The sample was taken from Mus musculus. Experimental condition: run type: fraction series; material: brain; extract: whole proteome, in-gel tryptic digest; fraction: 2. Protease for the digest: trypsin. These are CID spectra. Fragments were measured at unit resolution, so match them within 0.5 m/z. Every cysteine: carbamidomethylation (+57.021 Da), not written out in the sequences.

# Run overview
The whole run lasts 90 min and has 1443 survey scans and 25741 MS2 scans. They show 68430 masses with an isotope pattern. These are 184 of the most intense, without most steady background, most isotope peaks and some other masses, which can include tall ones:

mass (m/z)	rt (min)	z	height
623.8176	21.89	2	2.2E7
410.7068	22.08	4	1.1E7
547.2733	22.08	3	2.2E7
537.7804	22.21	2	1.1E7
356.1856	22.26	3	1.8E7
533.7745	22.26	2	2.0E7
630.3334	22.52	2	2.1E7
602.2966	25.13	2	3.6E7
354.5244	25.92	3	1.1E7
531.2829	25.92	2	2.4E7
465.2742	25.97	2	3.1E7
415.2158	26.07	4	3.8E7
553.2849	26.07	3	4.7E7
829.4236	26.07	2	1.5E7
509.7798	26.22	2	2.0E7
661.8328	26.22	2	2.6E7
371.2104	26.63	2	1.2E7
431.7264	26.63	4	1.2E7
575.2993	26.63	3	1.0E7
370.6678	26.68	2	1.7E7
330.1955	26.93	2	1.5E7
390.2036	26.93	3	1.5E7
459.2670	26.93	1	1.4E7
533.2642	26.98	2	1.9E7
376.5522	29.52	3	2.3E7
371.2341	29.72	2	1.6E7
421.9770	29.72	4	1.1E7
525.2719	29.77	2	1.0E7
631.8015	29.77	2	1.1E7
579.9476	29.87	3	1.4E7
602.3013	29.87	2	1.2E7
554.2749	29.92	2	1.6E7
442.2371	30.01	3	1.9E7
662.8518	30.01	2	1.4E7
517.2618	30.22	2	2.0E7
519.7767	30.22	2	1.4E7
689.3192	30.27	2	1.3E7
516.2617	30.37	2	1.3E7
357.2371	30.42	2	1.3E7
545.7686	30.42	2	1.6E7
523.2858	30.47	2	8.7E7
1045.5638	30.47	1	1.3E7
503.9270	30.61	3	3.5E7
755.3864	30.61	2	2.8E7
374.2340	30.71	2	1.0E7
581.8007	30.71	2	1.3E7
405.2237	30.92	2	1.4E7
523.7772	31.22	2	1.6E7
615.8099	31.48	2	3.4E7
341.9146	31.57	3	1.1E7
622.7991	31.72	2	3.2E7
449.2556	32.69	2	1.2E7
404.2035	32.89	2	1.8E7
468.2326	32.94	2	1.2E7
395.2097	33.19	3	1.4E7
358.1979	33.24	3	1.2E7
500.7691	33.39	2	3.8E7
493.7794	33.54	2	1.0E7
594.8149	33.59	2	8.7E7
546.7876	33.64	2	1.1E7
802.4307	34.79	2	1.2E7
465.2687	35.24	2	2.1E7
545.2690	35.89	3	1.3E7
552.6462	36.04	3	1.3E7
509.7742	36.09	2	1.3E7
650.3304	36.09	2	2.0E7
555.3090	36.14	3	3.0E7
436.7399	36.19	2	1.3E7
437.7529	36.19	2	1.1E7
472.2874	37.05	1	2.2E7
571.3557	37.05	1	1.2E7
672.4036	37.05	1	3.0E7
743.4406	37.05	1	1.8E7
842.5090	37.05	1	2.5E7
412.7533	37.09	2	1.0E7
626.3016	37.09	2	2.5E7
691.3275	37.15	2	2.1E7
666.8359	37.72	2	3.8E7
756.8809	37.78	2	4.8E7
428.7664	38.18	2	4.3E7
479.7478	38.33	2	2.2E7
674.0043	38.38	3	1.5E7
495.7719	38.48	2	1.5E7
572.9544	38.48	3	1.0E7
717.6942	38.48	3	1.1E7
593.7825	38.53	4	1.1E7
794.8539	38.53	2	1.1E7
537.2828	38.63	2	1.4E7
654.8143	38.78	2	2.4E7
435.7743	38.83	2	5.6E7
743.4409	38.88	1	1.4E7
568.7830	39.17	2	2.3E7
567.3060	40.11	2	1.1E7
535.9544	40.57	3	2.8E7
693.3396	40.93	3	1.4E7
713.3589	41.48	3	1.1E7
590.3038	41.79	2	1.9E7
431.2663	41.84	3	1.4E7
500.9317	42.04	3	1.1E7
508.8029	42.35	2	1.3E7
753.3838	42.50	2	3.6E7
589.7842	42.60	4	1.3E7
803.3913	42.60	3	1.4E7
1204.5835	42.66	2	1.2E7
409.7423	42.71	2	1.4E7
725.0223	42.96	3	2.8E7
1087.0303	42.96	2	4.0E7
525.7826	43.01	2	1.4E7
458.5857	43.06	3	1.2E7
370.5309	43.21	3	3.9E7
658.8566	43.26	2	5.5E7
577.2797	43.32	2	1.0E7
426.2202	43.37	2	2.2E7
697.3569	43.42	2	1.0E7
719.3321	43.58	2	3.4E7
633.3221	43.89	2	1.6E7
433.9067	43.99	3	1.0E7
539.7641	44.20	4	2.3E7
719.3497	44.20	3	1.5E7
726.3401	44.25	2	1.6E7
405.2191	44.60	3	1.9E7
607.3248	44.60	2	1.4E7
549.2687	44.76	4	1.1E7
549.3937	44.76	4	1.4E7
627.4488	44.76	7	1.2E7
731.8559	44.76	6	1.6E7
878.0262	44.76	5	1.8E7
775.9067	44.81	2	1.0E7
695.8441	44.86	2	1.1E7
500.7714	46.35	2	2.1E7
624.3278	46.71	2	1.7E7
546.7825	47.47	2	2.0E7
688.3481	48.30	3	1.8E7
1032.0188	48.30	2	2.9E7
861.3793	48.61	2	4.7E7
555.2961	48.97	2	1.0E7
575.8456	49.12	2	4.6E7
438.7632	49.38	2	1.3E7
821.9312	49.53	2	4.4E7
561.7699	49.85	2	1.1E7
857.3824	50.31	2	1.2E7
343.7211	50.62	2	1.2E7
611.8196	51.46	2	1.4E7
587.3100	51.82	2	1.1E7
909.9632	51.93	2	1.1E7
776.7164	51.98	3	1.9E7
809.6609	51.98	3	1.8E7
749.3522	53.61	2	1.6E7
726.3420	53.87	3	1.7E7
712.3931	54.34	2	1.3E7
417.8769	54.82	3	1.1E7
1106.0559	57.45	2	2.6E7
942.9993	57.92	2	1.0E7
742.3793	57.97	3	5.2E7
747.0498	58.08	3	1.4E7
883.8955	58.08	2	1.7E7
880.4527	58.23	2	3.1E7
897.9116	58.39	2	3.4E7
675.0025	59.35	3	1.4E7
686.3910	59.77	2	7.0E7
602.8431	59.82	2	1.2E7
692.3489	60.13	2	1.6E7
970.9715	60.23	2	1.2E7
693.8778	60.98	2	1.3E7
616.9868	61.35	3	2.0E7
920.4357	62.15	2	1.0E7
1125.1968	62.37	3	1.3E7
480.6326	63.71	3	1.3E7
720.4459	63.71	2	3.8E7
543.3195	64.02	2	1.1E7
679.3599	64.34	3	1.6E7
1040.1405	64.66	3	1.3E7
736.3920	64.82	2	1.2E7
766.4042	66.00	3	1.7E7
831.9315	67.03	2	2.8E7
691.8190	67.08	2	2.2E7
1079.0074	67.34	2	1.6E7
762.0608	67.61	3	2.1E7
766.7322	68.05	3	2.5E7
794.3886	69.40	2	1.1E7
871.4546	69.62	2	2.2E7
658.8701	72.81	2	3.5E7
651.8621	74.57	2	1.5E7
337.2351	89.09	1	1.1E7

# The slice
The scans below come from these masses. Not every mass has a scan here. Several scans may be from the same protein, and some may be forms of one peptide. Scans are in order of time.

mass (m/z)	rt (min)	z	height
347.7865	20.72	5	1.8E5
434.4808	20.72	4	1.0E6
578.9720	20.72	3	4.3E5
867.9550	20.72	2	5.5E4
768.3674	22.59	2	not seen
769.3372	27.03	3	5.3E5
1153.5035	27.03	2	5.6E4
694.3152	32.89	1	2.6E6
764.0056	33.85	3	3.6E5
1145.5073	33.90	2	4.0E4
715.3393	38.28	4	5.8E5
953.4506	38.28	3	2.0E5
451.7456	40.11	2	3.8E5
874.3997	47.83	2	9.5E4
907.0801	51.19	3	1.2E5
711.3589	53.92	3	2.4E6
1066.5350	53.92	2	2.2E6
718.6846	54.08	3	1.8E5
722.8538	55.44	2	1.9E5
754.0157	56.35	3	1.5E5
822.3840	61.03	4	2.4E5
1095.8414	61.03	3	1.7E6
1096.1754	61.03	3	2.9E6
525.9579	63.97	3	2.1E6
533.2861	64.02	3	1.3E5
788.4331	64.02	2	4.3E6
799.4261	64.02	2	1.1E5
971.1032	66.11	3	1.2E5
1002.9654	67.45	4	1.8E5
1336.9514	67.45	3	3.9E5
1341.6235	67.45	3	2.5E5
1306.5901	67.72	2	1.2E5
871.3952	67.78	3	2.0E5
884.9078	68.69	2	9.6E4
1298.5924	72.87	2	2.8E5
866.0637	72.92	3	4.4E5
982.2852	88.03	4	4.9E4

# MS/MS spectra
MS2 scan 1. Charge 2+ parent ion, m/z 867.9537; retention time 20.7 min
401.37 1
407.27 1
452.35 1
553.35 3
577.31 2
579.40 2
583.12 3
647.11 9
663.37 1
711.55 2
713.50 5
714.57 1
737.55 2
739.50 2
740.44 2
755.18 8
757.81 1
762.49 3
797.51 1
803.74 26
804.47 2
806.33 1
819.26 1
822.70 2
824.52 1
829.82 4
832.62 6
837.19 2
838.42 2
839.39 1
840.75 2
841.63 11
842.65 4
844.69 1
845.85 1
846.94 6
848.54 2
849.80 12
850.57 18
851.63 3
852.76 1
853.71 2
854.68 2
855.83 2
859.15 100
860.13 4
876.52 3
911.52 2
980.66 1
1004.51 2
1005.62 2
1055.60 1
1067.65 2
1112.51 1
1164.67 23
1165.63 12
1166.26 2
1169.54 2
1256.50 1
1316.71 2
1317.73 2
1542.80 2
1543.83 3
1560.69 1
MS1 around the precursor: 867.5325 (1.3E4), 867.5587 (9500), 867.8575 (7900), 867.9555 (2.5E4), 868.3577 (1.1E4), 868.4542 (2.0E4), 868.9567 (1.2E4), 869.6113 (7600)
Leading candidate: EPSEKPPEKPSKPER [99%]
Source protein: Microtubule-associated protein 1A (Map1a, Q9QYR6)
Assignments: 553.35 b(5)-18; 583.12 y(10)^2; 647.11 y(11)^2; 713.50 y(6); 714.57 y(6) isotope; 737.55 a(7); 755.18 y(13)^2; 803.74 y(14)^2; 841.63 y(7); 842.65 y(7) isotope; 859.15 precursor-18^2; 876.52 b(8)-18; 1164.67 y(10); 1165.63 y(10) isotope; 1543.83 b(14)-17

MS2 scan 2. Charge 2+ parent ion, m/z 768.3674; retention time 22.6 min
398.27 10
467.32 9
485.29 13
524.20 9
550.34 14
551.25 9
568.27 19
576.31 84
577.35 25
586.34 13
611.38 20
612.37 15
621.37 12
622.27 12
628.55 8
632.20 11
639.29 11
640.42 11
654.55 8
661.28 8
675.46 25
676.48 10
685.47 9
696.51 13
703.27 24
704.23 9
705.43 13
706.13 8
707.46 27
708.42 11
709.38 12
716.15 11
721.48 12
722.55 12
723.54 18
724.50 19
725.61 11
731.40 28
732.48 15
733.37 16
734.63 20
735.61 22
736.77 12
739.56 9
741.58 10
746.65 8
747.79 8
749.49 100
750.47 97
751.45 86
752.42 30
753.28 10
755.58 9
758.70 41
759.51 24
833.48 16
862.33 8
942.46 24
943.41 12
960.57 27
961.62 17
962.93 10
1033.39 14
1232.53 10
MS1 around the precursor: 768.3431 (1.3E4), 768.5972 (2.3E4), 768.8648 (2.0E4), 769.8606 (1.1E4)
Leading candidate: EASQSAESAVPASSSK [90%]
Source protein: Microtubule-associated protein 1A (Map1a, Q9QYR6)
Assignments: 398.27 b(4)-18; 485.29 b(5)-18; 576.31 y(6); 577.35 y(6) isotope; 675.46 y(7); 676.48 y(7) isotope; 703.27 b(7); 704.23 b(7) isotope; 833.48 y(9); 942.46 b(10)-18; 960.57 b(10); 961.62 b(10) isotope; 1033.39 y(11)

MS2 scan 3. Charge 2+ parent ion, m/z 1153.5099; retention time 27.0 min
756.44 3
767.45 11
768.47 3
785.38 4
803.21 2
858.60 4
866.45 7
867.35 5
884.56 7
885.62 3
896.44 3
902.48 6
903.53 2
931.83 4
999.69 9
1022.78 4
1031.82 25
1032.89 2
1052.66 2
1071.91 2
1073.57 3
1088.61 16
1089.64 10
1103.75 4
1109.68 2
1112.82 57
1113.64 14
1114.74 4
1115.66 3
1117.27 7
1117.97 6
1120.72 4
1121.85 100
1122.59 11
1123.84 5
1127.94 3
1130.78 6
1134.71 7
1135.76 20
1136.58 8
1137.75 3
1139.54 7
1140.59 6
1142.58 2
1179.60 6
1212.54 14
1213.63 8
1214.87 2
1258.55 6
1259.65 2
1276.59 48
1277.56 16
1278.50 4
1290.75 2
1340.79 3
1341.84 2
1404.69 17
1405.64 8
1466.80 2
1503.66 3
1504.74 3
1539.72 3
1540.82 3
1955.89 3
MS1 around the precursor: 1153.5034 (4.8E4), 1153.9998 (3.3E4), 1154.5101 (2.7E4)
Leading candidate: EDAEEQTVKPGPEEAM[Oxidation]SEEGK [90%]
Source protein: Microtubule-associated protein 1A (Map1a, Q9QYR6)
Assignments: 767.45 y(7); 768.47 y(7) isotope; 785.38 b(7)-18; 884.56 b(8)-18; 885.62 b(8)-18 isotope; 896.44 y(8); 902.48 b(8); 903.53 b(8) isotope; 1031.82 y(19)^2; 1109.68 b(10)-18; 1122.59 y(10); 1179.60 y(11); 1258.55 y(12)-18; 1276.59 y(12); 1277.56 y(12) isotope; 1404.69 y(13); 1405.64 y(13) isotope; 1539.72 b(14); 1540.82 b(14) isotope; 1955.89 b(18)-18

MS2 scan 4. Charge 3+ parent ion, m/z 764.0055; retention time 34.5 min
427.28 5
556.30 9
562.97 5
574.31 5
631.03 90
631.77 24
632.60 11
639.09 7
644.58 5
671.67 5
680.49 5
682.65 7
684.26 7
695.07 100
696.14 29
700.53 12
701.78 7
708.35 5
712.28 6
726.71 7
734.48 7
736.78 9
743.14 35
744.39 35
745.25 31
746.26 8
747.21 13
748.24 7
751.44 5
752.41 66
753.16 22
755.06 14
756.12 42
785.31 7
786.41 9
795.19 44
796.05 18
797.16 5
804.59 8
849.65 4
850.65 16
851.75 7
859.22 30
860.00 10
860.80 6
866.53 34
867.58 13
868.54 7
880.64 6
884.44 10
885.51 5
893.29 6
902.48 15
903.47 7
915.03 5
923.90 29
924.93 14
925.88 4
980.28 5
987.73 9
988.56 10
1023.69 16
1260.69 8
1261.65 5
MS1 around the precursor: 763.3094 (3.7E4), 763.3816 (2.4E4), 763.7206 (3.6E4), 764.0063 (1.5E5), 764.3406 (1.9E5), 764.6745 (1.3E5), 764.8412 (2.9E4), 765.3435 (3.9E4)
Compared with scan 3, this peptide measures about 16.01 Da lighter. Recurring here: scan 3's b(8). Shifted by that mass, divided by the ion's charge: scan 3's y(7) to 751.44, y(12) to 1260.69, y(19)^2 to 1023.69.
Leading candidate: EDAEEQTVKPGPEEAMSEEGK [99%]
Source protein: Microtubule-associated protein 1A (Map1a, Q9QYR6)
Assignments: 574.31 b(5); 631.03 y(12)^2; 680.49 y(6); 684.26 b(6)-18; 695.07 y(13)^2; 744.39 y(14)^2; 751.44 y(7); 785.31 b(7)-18; 795.19 y(15)^2; 859.22 y(16)^2; 884.44 b(8)-18; 885.51 b(8)-18 isotope; 902.48 b(8); 903.47 b(8) isotope; 923.90 y(17)^2; 1023.69 y(19)^2; 1260.69 y(12); 1261.65 y(12) isotope

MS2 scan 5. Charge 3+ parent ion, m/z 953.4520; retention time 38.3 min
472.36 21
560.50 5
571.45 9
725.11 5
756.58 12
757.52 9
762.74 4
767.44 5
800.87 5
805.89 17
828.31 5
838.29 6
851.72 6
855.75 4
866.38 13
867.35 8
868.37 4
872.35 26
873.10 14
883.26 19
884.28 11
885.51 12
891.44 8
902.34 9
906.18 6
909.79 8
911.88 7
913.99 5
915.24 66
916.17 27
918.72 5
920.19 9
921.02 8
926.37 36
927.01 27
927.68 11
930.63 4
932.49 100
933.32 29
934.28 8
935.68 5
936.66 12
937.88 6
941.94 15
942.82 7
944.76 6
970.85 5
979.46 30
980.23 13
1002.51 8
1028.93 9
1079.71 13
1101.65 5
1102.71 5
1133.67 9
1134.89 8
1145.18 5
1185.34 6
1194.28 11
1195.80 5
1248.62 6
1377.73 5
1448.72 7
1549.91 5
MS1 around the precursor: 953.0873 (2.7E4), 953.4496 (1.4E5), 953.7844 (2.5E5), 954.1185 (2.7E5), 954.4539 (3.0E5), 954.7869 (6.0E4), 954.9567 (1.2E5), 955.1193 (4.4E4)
Compared with scan 4, this peptide measures about 568.34 Da heavier. Recurring here: that scan's b(8). Shifted by that mass, divided by the ion's charge: scan 4's y(6) to 1248.62 (y(11) here), y(12)^2 to 915.24 (y(17)^2 here), y(13)^2 to 979.46 (y(18)^2 here), y(14)^2 to 1028.93 (y(19)^2 here).
Leading candidate: EDAEEQTVKPGPEEAM[Oxidation]SEEGKVPLSR [90%]
Source protein: Microtubule-associated protein 1A (Map1a, Q9QYR6)
Assignments: 472.36 y(4); 571.45 y(5); 725.11 y(13)^2; 756.58 y(7); 805.89 b(15)^2; 838.29 y(15)^2; 866.38 y(16)^2 or y(24)-18^3; 872.35 y(24)^3; 885.51 y(8); 902.34 b(8); 913.99 b(17)-18^2; 915.24 y(17)^2; 979.46 y(18)^2; 1002.51 a(9); 1028.93 y(19)^2; 1101.65 y(10); 1194.28 b(22)^2; 1248.62 y(11); 1448.72 y(13)

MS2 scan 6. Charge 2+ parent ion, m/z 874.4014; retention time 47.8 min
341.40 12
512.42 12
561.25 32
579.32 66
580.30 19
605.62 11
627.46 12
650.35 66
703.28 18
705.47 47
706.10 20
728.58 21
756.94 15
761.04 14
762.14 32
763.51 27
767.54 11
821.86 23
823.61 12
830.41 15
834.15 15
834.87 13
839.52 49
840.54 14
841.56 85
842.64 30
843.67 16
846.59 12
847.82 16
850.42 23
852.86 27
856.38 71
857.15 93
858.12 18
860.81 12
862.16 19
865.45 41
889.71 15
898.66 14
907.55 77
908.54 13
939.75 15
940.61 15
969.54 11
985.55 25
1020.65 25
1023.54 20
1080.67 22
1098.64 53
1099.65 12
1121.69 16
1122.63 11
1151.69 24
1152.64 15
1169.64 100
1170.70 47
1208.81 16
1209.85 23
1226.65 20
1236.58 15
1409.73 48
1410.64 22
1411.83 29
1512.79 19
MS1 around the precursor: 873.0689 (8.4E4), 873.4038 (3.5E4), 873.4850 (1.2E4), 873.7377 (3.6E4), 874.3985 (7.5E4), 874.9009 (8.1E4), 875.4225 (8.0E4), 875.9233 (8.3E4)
Leading candidate: SPQAQDTLGSLAGGQTGC [99%]
Source protein: Microtubule-associated protein 1A (Map1a, Q9QYR6)
Assignments: 512.42 b(5); 561.25 y(6)-18; 579.32 y(6); 580.30 y(6) isotope; 627.46 b(6); 650.35 y(7); 763.51 y(8); 841.56 b(8); 842.64 b(8) isotope; 850.42 y(9); 865.45 precursor-18^2; 898.66 b(9); 907.55 y(10); 908.54 y(10) isotope; 985.55 b(10); 1020.65 y(11); 1080.67 b(11)-18; 1098.64 b(11); 1099.65 b(11) isotope; 1121.69 y(12); 1122.63 y(12) isotope; 1151.69 b(12)-18; 1169.64 b(12); 1170.70 b(12) isotope; 1226.65 b(13); 1236.58 y(13); 1411.83 b(15); 1512.79 b(16)

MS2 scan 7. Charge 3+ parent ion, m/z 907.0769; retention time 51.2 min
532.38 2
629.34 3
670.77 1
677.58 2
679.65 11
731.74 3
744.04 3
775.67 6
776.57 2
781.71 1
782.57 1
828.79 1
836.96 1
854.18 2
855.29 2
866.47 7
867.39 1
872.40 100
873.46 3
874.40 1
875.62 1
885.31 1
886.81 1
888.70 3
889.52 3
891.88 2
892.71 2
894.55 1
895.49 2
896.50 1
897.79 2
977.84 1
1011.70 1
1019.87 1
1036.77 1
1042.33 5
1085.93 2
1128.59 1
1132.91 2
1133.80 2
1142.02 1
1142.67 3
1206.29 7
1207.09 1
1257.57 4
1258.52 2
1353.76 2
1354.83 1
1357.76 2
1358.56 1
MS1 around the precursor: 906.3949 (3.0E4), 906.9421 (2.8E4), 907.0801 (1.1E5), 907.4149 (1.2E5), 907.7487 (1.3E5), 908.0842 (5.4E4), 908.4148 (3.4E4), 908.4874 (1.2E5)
Leading candidate: no confident match

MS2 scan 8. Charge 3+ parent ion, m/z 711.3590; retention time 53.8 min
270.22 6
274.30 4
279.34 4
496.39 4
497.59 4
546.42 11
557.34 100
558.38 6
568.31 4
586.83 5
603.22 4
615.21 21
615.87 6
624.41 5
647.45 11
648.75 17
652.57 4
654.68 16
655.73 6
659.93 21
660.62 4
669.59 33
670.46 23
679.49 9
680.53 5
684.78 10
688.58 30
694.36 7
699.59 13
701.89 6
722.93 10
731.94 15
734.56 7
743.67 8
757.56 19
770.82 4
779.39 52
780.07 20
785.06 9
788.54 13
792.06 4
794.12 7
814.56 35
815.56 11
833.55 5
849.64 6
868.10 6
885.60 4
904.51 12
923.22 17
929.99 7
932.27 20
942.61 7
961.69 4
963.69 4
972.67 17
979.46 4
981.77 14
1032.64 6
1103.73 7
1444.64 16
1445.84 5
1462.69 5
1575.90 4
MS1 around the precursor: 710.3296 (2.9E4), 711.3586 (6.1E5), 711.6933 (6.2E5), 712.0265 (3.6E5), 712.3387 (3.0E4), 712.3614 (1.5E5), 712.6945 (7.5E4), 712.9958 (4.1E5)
Leading candidate: AVVFETGEAGAASGAGSLPGEVR [99%]
Source protein: Microtubule-associated protein 1A (Map1a, Q9QYR6)
Assignments: 270.22 b(3); 274.30 y(2); 279.34 y(5)^2; 546.42 b(5); 557.34 y(5); 558.38 y(5) isotope; 615.21 y(14)^2; 624.41 b(14)^2; 647.45 b(6); 652.57 y(6)-18; 659.93 b(15)^2; 670.46 y(6); 679.49 b(16)-18^2; 688.58 b(16)^2; 722.93 b(17)-18^2; 731.94 b(17)^2; 734.56 y(17)-18^2; 743.67 y(17)^2; 757.56 y(7); 779.39 b(18)-18^2; 785.06 y(18)-18^2; 788.54 b(18)^2; 794.12 y(18)^2; 814.56 y(8); 815.56 y(8) isotope; 833.55 b(8); 849.64 y(19)-18^2; 885.60 y(9); 904.51 b(9); 923.22 y(20)-18^2; 929.99 b(21)^2; 932.27 y(20)^2; 942.61 y(10); 961.69 b(10); 972.67 y(21)-18^2; 981.77 y(21)^2; 1032.64 b(11); 1103.73 b(12); 1462.69 b(17); 1575.90 b(18)

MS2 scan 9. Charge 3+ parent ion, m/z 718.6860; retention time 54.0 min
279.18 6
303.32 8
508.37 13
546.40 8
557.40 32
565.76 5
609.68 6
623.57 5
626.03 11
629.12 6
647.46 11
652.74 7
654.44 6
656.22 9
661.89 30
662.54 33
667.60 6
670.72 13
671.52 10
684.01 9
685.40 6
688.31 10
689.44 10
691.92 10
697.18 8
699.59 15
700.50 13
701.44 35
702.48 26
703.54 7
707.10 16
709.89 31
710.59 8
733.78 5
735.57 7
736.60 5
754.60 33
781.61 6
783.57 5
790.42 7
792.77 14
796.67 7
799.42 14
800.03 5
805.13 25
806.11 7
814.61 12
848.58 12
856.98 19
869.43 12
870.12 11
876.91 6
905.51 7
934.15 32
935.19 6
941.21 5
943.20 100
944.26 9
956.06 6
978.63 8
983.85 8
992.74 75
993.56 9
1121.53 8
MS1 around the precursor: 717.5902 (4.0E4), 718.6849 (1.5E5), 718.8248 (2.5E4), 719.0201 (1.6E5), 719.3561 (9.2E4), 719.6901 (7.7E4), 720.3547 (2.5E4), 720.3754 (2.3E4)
Leading candidate: AVVFETGEAGAASGAGSLPGEVR with a sodium ion in place of a proton (+21.982 Da) (unlocalised) [40%] / anything else [60%]
Source protein: Microtubule-associated protein 1A (Map1a, Q9QYR6), if the peptide is right
Assignments: 546.40 b(5); 557.40 y(5); 647.46 b(6); 661.89 b(15)-18^2; 670.72 y(6) or b(15)^2; 699.59 b(16)^2; 754.60 y(17)^2; 799.42 b(18)^2; 805.13 y(18)^2; 814.61 y(8); 869.43 y(19)^2; 934.15 y(20)-18^2; 941.21 b(21)^2; 943.20 y(20)^2; 992.74 y(21)^2

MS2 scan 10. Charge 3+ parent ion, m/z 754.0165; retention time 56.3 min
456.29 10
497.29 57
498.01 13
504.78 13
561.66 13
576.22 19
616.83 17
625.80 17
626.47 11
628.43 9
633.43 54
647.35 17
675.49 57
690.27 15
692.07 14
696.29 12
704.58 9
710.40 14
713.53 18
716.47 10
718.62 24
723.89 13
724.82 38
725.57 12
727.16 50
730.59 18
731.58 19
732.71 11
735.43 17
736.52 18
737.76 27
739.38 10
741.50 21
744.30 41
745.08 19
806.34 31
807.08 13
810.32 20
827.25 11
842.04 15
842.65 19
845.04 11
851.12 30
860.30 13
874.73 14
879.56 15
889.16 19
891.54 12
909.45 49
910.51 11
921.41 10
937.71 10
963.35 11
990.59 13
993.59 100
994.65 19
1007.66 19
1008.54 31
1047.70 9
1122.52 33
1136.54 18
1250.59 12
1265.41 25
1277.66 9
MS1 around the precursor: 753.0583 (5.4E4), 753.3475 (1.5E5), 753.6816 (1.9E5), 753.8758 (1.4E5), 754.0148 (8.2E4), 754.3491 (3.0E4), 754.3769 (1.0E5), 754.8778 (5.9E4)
Leading candidate: no confident match

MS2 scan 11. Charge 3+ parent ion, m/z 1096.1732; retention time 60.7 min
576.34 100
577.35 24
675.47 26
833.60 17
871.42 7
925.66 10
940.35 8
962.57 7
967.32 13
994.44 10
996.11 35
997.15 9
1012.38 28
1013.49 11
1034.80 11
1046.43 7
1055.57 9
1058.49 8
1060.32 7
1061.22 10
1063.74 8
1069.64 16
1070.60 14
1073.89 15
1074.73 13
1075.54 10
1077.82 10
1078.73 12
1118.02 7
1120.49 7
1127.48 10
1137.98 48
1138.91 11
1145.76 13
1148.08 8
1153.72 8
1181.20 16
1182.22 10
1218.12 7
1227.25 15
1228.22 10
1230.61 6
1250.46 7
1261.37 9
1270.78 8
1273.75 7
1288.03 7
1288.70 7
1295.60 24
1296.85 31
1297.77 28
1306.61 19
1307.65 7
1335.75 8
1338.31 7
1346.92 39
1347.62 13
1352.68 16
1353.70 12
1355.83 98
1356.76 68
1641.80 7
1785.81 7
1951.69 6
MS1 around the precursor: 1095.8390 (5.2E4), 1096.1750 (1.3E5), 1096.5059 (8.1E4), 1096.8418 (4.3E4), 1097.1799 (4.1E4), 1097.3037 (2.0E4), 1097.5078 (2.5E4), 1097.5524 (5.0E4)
Leading candidate: FPTSTYDLSGPEGPGPFEASQSAESAVPASSSK via the M+1 peak [85%] / anything else [15%]
Source protein: Microtubule-associated protein 1A (Map1a, Q9QYR6)
Assignments: 576.34 y(6); 577.35 y(6) isotope; 675.47 y(7); 833.60 y(9); 940.35 b(18)^2; 962.57 y(10); 994.44 b(9)-18; 996.11 y(21)^2; 1012.38 b(9); 1013.49 b(9) isotope; 1069.64 b(10); 1118.02 b(22)-18^2; 1120.49 y(12); 1127.48 b(22)^2; 1137.98 y(24)^2; 1153.72 b(23)-18^2; 1181.20 y(25)^2; 1218.12 b(24)-18^2; 1227.25 b(24)^2; 1230.61 y(13)-18; 1270.78 b(25)^2; 1295.60 b(12); 1335.75 y(14); 1346.92 b(27)-18^2; 1352.68 b(13); 1353.70 b(13) isotope; 1355.83 b(27)^2

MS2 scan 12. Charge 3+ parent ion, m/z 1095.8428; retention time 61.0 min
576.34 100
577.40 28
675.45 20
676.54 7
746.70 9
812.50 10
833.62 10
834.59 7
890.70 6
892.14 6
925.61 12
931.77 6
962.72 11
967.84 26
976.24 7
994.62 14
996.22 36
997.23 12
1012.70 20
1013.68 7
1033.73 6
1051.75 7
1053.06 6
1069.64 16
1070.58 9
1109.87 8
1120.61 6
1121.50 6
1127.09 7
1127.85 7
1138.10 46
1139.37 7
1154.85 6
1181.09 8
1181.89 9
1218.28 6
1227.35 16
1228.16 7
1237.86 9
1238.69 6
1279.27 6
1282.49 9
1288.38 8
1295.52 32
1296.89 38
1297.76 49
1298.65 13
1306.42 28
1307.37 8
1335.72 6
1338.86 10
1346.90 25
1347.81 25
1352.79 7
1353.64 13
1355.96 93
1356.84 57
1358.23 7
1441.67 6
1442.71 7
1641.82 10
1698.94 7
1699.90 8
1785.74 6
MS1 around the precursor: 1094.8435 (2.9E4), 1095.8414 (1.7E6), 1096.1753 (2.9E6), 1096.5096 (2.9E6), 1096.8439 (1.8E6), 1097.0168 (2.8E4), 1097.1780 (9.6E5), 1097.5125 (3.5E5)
Compared with scan 2, the neutral mass is about 1749.79 Da heavier. Shared peaks include that scan's y(6), y(7), y(9) and y(11).
Leading candidate: FPTSTYDLSGPEGPGPFEASQSAESAVPASSSK [90%]
Source protein: Microtubule-associated protein 1A (Map1a, Q9QYR6)
Assignments: 576.34 y(6); 577.40 y(6) isotope; 675.45 y(7); 676.54 y(7) isotope; 746.70 y(8); 812.50 b(7); 833.62 y(9); 834.59 y(9) isotope; 890.70 y(18)^2; 925.61 b(8); 931.77 b(18)-18^2; 962.72 y(10); 967.84 y(20)^2; 976.24 b(19)^2; 994.62 b(9)-18; 996.22 y(21)^2; 1012.70 b(9); 1013.68 b(9) isotope; 1033.73 y(11); 1069.64 b(10); 1070.58 b(10) isotope; 1120.61 y(12); 1127.09 b(22)^2; 1181.09 y(25)^2; 1218.28 b(24)-18^2; 1227.35 b(24)^2; 1237.86 y(26)^2; 1295.52 y(27)^2 or b(12); 1306.42 b(26)^2; 1335.72 y(14); 1346.90 b(27)-18^2; 1352.79 b(13); 1355.96 b(27)^2

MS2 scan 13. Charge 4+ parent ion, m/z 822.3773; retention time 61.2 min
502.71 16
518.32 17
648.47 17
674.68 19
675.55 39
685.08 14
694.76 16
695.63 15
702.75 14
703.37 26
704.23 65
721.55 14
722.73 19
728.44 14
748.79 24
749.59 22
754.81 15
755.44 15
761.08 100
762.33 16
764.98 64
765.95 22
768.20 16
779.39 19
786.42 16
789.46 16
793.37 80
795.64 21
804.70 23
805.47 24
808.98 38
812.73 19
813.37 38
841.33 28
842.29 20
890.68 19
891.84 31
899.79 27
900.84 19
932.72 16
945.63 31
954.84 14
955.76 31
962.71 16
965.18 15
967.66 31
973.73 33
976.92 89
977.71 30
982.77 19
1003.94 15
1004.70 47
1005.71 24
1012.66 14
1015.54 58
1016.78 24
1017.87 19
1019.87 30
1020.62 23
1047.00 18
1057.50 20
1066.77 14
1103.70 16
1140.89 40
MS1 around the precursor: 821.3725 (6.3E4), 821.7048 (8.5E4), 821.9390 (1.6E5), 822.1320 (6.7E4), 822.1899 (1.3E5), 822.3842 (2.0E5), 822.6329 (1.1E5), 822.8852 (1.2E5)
Leading candidate: no peptide assigned

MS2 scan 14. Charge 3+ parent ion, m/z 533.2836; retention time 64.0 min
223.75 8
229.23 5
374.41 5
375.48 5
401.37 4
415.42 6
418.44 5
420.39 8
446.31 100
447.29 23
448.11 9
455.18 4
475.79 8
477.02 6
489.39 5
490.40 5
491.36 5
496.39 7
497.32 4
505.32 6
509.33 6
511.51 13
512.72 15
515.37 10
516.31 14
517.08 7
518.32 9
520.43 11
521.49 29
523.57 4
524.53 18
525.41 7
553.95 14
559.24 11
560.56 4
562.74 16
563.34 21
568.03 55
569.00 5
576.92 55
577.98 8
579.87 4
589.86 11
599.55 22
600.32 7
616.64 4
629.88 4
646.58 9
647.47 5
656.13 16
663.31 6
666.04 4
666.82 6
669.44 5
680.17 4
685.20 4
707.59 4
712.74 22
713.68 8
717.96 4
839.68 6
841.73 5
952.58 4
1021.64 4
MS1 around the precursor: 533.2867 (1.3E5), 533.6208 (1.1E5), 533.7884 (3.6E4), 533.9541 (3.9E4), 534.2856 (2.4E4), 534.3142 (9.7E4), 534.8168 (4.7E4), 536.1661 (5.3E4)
Leading candidate: SSLLLDTVTSIPSSR with a sodium ion in place of a proton (+21.982 Da); the site is not settled [90%]
Source protein: Microtubule-associated protein 1A (Map1a, Q9QYR6)
Assignments: 223.75 y(4)^2; 374.41 y(7)^2; 401.37 b(4); 446.31 y(4); 447.29 y(4) isotope; 496.39 b(5)-18; 511.51 b(10)-18^2; 520.43 b(10)^2; 559.24 y(5); 568.03 b(11)-18^2; 576.92 b(11)^2; 599.55 y(11)^2; 646.58 y(6); 647.47 y(6) isotope; 656.13 y(12)^2; 712.74 y(13)^2 or b(14)^2; 952.58 b(9)

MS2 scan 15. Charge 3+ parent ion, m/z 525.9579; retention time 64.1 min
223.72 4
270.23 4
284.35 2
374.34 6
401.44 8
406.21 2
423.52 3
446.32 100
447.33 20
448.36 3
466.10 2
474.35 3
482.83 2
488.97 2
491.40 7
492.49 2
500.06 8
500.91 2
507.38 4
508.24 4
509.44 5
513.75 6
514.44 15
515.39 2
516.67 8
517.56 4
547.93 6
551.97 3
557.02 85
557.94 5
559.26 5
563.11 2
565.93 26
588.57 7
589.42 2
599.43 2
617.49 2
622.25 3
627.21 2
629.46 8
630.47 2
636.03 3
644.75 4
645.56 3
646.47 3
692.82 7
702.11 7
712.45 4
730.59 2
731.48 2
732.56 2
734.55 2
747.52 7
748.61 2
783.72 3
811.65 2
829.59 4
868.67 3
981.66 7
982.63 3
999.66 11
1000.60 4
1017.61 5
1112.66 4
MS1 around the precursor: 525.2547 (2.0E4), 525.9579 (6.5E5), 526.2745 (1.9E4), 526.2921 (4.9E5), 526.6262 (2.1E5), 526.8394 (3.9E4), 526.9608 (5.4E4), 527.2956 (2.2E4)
Against scan 14, this peptide measures about 21.98 Da lighter. Shared peaks include scan 14's b(4), y(4), y(4)^2, y(6) and y(7)^2. Moved by the same mass, divided by the ion's charge: that scan's b(10)^2 to 509.44, b(11)^2 to 565.93, y(11)^2 to 588.57.
Leading candidate: SSLLLDTVTSIPSSR [99%]
Source protein: Microtubule-associated protein 1A (Map1a, Q9QYR6)
Assignments: 223.72 y(4)^2; 270.23 b(3)-18; 374.34 y(7)^2; 401.44 b(4); 446.32 y(4); 447.33 y(4) isotope; 474.35 y(9)^2; 509.44 b(10)^2; 514.44 b(5); 515.39 b(5) isotope; 557.02 b(11)-18^2; 565.93 b(11)^2; 588.57 y(11)^2; 646.47 y(6); 712.45 b(7)-18; 747.52 y(7); 748.61 y(7) isotope; 829.59 b(8); 999.66 b(10)-18; 1000.60 b(10)-18 isotope; 1017.61 b(10)

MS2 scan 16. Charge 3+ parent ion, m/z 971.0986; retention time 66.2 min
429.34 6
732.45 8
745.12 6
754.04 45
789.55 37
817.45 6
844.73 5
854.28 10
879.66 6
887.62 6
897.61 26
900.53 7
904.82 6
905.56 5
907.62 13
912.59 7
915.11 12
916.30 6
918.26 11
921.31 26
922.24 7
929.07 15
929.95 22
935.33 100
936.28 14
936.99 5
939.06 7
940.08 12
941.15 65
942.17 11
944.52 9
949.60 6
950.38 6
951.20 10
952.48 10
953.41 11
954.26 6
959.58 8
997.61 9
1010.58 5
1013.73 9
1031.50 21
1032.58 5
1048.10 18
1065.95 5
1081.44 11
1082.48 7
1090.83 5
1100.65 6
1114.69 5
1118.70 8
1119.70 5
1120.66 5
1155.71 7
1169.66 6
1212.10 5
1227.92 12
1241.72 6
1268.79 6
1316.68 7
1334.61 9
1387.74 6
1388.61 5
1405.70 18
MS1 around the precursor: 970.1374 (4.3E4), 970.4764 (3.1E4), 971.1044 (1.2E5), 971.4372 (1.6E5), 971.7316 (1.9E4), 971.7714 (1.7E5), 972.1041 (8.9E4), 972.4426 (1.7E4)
Leading candidate: unknown

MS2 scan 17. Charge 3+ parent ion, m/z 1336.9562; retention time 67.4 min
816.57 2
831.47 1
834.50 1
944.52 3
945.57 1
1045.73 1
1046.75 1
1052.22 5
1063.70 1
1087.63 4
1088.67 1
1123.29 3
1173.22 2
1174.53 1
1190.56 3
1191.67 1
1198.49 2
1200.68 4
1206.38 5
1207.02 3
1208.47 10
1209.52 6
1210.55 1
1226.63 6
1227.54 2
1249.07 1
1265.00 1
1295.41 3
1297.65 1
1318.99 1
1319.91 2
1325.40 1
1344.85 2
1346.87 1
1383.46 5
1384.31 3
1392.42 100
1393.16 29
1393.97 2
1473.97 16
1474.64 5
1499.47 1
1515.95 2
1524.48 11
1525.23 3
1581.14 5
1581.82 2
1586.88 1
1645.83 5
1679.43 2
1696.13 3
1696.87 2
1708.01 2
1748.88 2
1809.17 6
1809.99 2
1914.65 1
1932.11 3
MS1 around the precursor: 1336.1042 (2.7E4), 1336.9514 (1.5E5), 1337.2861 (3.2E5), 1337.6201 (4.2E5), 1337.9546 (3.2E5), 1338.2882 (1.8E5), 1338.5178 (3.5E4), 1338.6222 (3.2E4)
Leading candidate: TYGAPETELTYPPNMVAAPLAEEEHVSSATSITECDK [90%]
Source protein: Microtubule-associated protein 1A (Map1a, Q9QYR6)
Assignments: 944.52 b(9)-18; 945.57 b(9)-18 isotope; 1052.22 y(19)^2; 1087.63 y(20)^2; 1123.29 y(21)^2; 1206.38 y(33)^3; 1208.47 b(11)-18; 1209.52 b(11)-18 isotope; 1226.63 b(11); 1227.54 b(11) isotope; 1295.41 y(24)^2; 1392.42 y(26)^2; 1473.97 y(27)^2; 1524.48 y(28)^2; 1581.14 y(29)^2; 1679.43 b(32)^2; 1696.13 y(31)^2; 1809.17 y(33)^2; 1932.11 b(36)^2

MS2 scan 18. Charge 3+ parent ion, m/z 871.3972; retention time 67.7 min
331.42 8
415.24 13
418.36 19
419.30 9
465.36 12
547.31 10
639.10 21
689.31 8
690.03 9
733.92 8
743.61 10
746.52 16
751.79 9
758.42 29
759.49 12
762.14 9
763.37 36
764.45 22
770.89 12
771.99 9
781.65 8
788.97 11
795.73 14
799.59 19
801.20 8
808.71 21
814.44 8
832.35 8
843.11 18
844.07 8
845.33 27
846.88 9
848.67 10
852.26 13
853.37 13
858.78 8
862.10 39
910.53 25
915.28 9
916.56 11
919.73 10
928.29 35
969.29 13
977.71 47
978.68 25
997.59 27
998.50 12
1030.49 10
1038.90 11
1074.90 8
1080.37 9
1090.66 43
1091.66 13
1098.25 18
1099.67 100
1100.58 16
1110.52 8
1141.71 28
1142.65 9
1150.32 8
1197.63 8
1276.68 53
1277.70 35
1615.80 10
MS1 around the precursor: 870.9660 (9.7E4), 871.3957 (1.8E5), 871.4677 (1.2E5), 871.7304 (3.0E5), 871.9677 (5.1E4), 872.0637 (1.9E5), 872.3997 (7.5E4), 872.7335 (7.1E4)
Leading candidate: DLWPM[Oxidation]VSPEDTQSLSFSEESPSK [99%]
Source protein: Microtubule-associated protein 1A (Map1a, Q9QYR6)
Assignments: 331.42 y(3); 415.24 b(3); 418.36 y(4); 547.31 y(5); 751.79 b(13)^2; 758.42 b(6); 759.49 b(6) isotope; 763.37 y(7); 764.45 y(7) isotope; 799.59 b(14)-18^2; 808.71 b(14)^2; 843.11 b(15)-18^2; 845.33 b(7); 852.26 b(15)^2; 910.53 y(8); 916.56 b(16)-18^2; 928.29 y(17)^2; 977.71 y(18)^2; 997.59 y(9); 998.50 y(9) isotope; 1090.66 y(20)-18^2; 1098.25 b(19)^2; 1099.67 y(20)^2; 1110.52 y(10); 1141.71 b(20)^2; 1197.63 y(11); 1615.80 b(14)

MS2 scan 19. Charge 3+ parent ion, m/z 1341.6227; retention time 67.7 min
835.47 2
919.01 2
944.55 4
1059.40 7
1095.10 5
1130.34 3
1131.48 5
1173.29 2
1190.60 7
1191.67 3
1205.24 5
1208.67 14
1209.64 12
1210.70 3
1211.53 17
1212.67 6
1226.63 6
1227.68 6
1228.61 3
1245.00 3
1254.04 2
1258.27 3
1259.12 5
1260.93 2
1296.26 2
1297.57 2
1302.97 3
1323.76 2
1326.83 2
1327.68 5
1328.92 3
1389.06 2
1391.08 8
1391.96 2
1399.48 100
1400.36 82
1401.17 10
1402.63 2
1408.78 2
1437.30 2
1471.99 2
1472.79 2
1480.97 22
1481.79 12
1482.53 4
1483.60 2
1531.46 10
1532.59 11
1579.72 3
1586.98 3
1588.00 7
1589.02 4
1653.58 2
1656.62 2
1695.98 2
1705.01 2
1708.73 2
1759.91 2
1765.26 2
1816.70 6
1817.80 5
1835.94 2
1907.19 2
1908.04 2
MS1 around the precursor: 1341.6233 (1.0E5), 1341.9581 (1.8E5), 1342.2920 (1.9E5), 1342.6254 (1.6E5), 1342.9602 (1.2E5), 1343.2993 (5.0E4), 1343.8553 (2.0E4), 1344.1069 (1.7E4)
Leading candidate: TYGAPETELTYPPNMVAAPLAEEEHVSSATSITECD[Methyl]K [10%] / TYGAPETELTYPPNMVAAPLAE[Methyl]EEHVSSATSITECDK [5%] / TYGAPETELTYPPNMVAAPLAEE[Methyl]EHVSSATSITECDK [5%] / TYGAPETELTYPPNMVAAPLAEEE[Methyl]HVSSATSITECDK [5%] / anything else [75%]
Too few site-determining ions to place the modification firmly.
Source protein: Microtubule-associated protein 1A (Map1a, Q9QYR6), if the peptide is right
Assignments, assuming the first: 1208.67 b(11)-18; 1209.64 b(11)-18 isotope; 1226.63 b(11); 1245.00 y(23)^2; 1399.48 y(26)^2; 1480.97 y(27)^2; 1531.46 y(28)^2; 1588.00 y(29)^2

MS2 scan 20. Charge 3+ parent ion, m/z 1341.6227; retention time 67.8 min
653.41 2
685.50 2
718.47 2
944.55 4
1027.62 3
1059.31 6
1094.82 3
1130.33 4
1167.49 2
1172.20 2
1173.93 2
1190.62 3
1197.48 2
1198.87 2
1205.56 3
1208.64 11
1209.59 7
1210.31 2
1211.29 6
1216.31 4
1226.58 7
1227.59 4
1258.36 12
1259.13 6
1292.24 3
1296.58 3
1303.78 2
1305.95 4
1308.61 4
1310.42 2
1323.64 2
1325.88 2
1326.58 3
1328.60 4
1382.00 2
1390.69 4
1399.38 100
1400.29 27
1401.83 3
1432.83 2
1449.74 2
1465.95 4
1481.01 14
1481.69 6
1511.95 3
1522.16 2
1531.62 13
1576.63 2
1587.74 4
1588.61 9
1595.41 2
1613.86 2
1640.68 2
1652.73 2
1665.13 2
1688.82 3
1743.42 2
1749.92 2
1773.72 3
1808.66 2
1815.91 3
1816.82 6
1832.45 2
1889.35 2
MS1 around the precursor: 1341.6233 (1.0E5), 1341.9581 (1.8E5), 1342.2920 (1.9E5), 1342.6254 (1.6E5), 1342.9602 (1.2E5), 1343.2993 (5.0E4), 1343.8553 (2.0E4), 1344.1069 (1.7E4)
Leading candidate: TYGAPETELTYPPNMVAAPLAEEEHVSSATSITECD[Methyl]K [15%] / TYGAPETELTYPPNMVAAPLAEEEHVSSATSITE[Methyl]CDK [10%] / TYGAPETELTYPPNMVAAPLAEE[Methyl]EHVSSATSITECDK [5%] / TYGAPETELTYPPNMVAAPLAEEE[Methyl]HVSSATSITECDK [5%] / anything else [65%]
Too few site-determining ions to place the modification firmly.
Source protein: Microtubule-associated protein 1A (Map1a, Q9QYR6), if the peptide is right
Assignments, assuming the first: 1208.64 b(11)-18; 1209.59 b(11)-18 isotope; 1226.58 b(11); 1227.59 b(11) isotope; 1323.64 b(12); 1399.38 y(26)^2; 1481.01 y(27)^2; 1531.62 y(28)^2; 1587.74 y(29)^2; 1688.82 y(15)-18; 1815.91 y(33)^2

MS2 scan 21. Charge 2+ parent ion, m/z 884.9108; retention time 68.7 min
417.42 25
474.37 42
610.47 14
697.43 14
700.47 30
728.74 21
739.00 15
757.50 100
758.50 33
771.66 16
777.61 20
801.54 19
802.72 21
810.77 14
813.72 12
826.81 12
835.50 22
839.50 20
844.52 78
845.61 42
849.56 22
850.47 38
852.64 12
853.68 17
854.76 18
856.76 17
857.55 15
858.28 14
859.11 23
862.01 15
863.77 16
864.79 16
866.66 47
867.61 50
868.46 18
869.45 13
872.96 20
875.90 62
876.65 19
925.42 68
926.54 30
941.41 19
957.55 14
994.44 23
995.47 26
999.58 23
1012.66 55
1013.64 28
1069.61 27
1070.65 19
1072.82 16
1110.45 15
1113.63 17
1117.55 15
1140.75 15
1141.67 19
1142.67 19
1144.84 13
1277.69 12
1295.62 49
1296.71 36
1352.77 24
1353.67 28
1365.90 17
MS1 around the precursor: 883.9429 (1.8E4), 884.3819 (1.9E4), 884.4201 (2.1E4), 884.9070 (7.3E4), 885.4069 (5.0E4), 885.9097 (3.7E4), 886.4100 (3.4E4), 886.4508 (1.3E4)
Against scan 12, the neutral mass is about 1516.70 Da lighter. Shared peaks include that scan's b(8), b(9), b(10) and b(13).
Leading candidate: FPTSTYDLSGPEGPGPF [90%]
Source protein: Microtubule-associated protein 1A (Map1a, Q9QYR6)
Assignments: 417.42 y(4); 474.37 y(5); 697.43 b(6); 700.47 y(7); 757.50 y(8); 758.50 y(8) isotope; 844.52 y(9); 845.61 y(9) isotope; 875.90 precursor-18^2; 925.42 b(8); 926.54 b(8) isotope; 957.55 y(10); 1012.66 b(9); 1013.64 b(9) isotope; 1069.61 b(10); 1070.65 b(10) isotope; 1277.69 b(12)-18; 1295.62 b(12); 1296.71 b(12) isotope; 1352.77 b(13)

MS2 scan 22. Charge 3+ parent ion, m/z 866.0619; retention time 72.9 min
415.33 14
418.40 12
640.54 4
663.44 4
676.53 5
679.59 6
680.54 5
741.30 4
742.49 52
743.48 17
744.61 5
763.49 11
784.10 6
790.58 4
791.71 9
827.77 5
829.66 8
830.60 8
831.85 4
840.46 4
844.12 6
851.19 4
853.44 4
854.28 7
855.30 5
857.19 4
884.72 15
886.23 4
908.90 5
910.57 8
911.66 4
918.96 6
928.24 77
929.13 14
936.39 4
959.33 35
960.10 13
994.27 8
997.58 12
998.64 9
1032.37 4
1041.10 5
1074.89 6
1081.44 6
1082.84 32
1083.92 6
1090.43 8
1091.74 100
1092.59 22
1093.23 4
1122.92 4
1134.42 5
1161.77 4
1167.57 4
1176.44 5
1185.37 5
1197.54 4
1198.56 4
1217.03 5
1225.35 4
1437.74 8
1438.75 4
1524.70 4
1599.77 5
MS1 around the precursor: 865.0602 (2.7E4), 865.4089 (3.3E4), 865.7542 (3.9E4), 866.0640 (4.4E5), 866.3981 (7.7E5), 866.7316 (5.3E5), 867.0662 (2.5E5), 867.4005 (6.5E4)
Relative to scan 18, this peptide measures about 16.01 Da lighter. Shared peaks include that scan's b(3), y(4), y(7), y(8), y(9) and y(17)^2. Moved by the same mass, divided by the ion's charge: scan 18's b(6) to 742.49, b(7) to 829.66, b(14) to 1599.77, b(15)^2 to 844.12, y(20)^2 to 1091.74.
Leading candidate: DLWPMVSPEDTQSLSFSEESPSK [90%]
Source protein: Microtubule-associated protein 1A (Map1a, Q9QYR6)
Assignments: 415.33 b(3); 418.40 y(4); 663.44 y(12)^2; 676.53 y(6); 742.49 b(6); 743.48 b(6) isotope; 763.49 y(7); 791.71 b(14)-18^2; 829.66 b(7); 844.12 b(15)^2; 884.72 y(16)^2; 910.57 y(8); 911.66 y(8) isotope; 928.24 y(17)^2; 997.58 y(9); 998.64 y(9) isotope; 1082.84 y(20)-18^2; 1091.74 y(20)^2; 1599.77 b(14)

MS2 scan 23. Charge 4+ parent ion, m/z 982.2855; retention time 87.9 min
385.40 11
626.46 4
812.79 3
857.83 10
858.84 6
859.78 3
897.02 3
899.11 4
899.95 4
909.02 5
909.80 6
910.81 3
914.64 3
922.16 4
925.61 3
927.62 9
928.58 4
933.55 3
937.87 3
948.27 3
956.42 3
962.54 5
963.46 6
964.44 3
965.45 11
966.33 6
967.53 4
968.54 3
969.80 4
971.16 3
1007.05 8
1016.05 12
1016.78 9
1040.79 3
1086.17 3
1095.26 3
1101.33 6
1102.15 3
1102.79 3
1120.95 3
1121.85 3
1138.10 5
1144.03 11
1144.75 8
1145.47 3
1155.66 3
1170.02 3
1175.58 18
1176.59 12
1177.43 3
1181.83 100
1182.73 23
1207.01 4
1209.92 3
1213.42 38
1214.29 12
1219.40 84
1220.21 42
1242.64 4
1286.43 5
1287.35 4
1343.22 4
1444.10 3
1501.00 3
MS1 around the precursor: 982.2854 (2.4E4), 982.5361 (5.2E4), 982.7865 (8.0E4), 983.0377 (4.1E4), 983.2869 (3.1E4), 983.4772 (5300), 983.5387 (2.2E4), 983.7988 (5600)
Leading candidate: SAPVLIHTSKPFLPDIVLTPLSDELSDIDDAQILPR [90%]
Source protein: Garnl1 protein (Ralgapa1, B7ZNA3)
Assignments: 385.40 y(3); 626.46 y(5); 857.83 b(24)^3; 927.62 y(8); 928.58 y(8) isotope; 965.45 b(18)^2; 1016.05 b(19)^2; 1016.78 b(10)-18; 1120.95 b(21)^2; 1144.03 b(32)^3; 1155.66 y(10); 1219.40 y(22)^2 or b(34)^3; 1242.64 y(11); 1286.43 b(24)^2

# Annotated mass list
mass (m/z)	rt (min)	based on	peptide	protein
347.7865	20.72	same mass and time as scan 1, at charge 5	EPSEKPPEKPSKPER	Map1a
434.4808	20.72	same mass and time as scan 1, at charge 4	EPSEKPPEKPSKPER	Map1a
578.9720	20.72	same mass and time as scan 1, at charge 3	EPSEKPPEKPSKPER	Map1a
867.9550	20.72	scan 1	EPSEKPPEKPSKPER	Map1a
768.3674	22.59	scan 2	EASQSAESAVPASSSK	Map1a
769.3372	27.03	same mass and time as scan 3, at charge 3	EDAEEQTVKPGPEEAM[Oxidation]SEEGK	Map1a
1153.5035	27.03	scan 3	EDAEEQTVKPGPEEAM[Oxidation]SEEGK	Map1a
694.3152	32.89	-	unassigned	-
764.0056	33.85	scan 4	EDAEEQTVKPGPEEAMSEEGK	Map1a
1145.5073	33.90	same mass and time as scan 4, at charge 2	EDAEEQTVKPGPEEAMSEEGK	Map1a
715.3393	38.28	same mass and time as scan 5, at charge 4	EDAEEQTVKPGPEEAM[Oxidation]SEEGKVPLSR	Map1a
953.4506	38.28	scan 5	EDAEEQTVKPGPEEAM[Oxidation]SEEGKVPLSR	Map1a
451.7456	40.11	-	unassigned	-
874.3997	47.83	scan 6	SPQAQDTLGSLAGGQTGC	Map1a
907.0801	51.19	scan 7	unassigned	-
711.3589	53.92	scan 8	AVVFETGEAGAASGAGSLPGEVR	Map1a
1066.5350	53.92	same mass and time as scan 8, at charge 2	AVVFETGEAGAASGAGSLPGEVR	Map1a
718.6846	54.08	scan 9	AVVFETGEAGAASGAGSLPGEVR and a sodium ion in place of a proton (+21.982 Da), position not fixed by the fragments (only a guess)	Map1a, if the peptide is right
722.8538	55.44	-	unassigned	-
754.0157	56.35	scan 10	unassigned	-
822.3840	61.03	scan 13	unassigned	-
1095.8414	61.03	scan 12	FPTSTYDLSGPEGPGPFEASQSAESAVPASSSK	Map1a
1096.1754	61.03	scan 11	FPTSTYDLSGPEGPGPFEASQSAESAVPASSSK via the M+1 peak	Map1a
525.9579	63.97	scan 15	SSLLLDTVTSIPSSR	Map1a
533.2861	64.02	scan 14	SSLLLDTVTSIPSSR with a sodium ion in place of a proton (+21.982 Da) (unlocalised)	Map1a
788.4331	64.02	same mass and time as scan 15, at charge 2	SSLLLDTVTSIPSSR	Map1a
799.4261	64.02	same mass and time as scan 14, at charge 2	SSLLLDTVTSIPSSR, carrying a sodium ion in place of a proton (+21.982 Da) at an undetermined site	Map1a
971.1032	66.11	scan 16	unassigned	-
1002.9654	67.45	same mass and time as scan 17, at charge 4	TYGAPETELTYPPNMVAAPLAEEEHVSSATSITECDK	Map1a
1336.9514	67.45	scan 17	TYGAPETELTYPPNMVAAPLAEEEHVSSATSITECDK	Map1a
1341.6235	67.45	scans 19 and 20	TYGAPETELTYPPNMVAAPLAEEEHVSSATSITECD[Methyl]K (only a guess)	Map1a, if the peptide is right
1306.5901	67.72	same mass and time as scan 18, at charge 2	DLWPM[Oxidation]VSPEDTQSLSFSEESPSK	Map1a
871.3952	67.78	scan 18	DLWPM[Oxidation]VSPEDTQSLSFSEESPSK	Map1a
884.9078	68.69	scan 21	FPTSTYDLSGPEGPGPF	Map1a
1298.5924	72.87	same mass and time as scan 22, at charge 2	DLWPMVSPEDTQSLSFSEESPSK	Map1a
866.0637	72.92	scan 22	DLWPMVSPEDTQSLSFSEESPSK	Map1a
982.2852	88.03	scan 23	SAPVLIHTSKPFLPDIVLTPLSDELSDIDDAQILPR	Ralgapa1

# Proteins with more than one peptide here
- Scans 1, 2, 3, 4, 5, 6, 8, 11, 12, 14, 15, 17, 18, 21 and 22: 11 peptides of Microtubule-associated protein 1A (Map1a, Q9QYR6). These scans cover residues 365-379, 767-836, 864-878, 1036-1079, 1090-1112 and 1171-1193 of its 2776 residues. Scans 9, 19 and 20 may belong here too.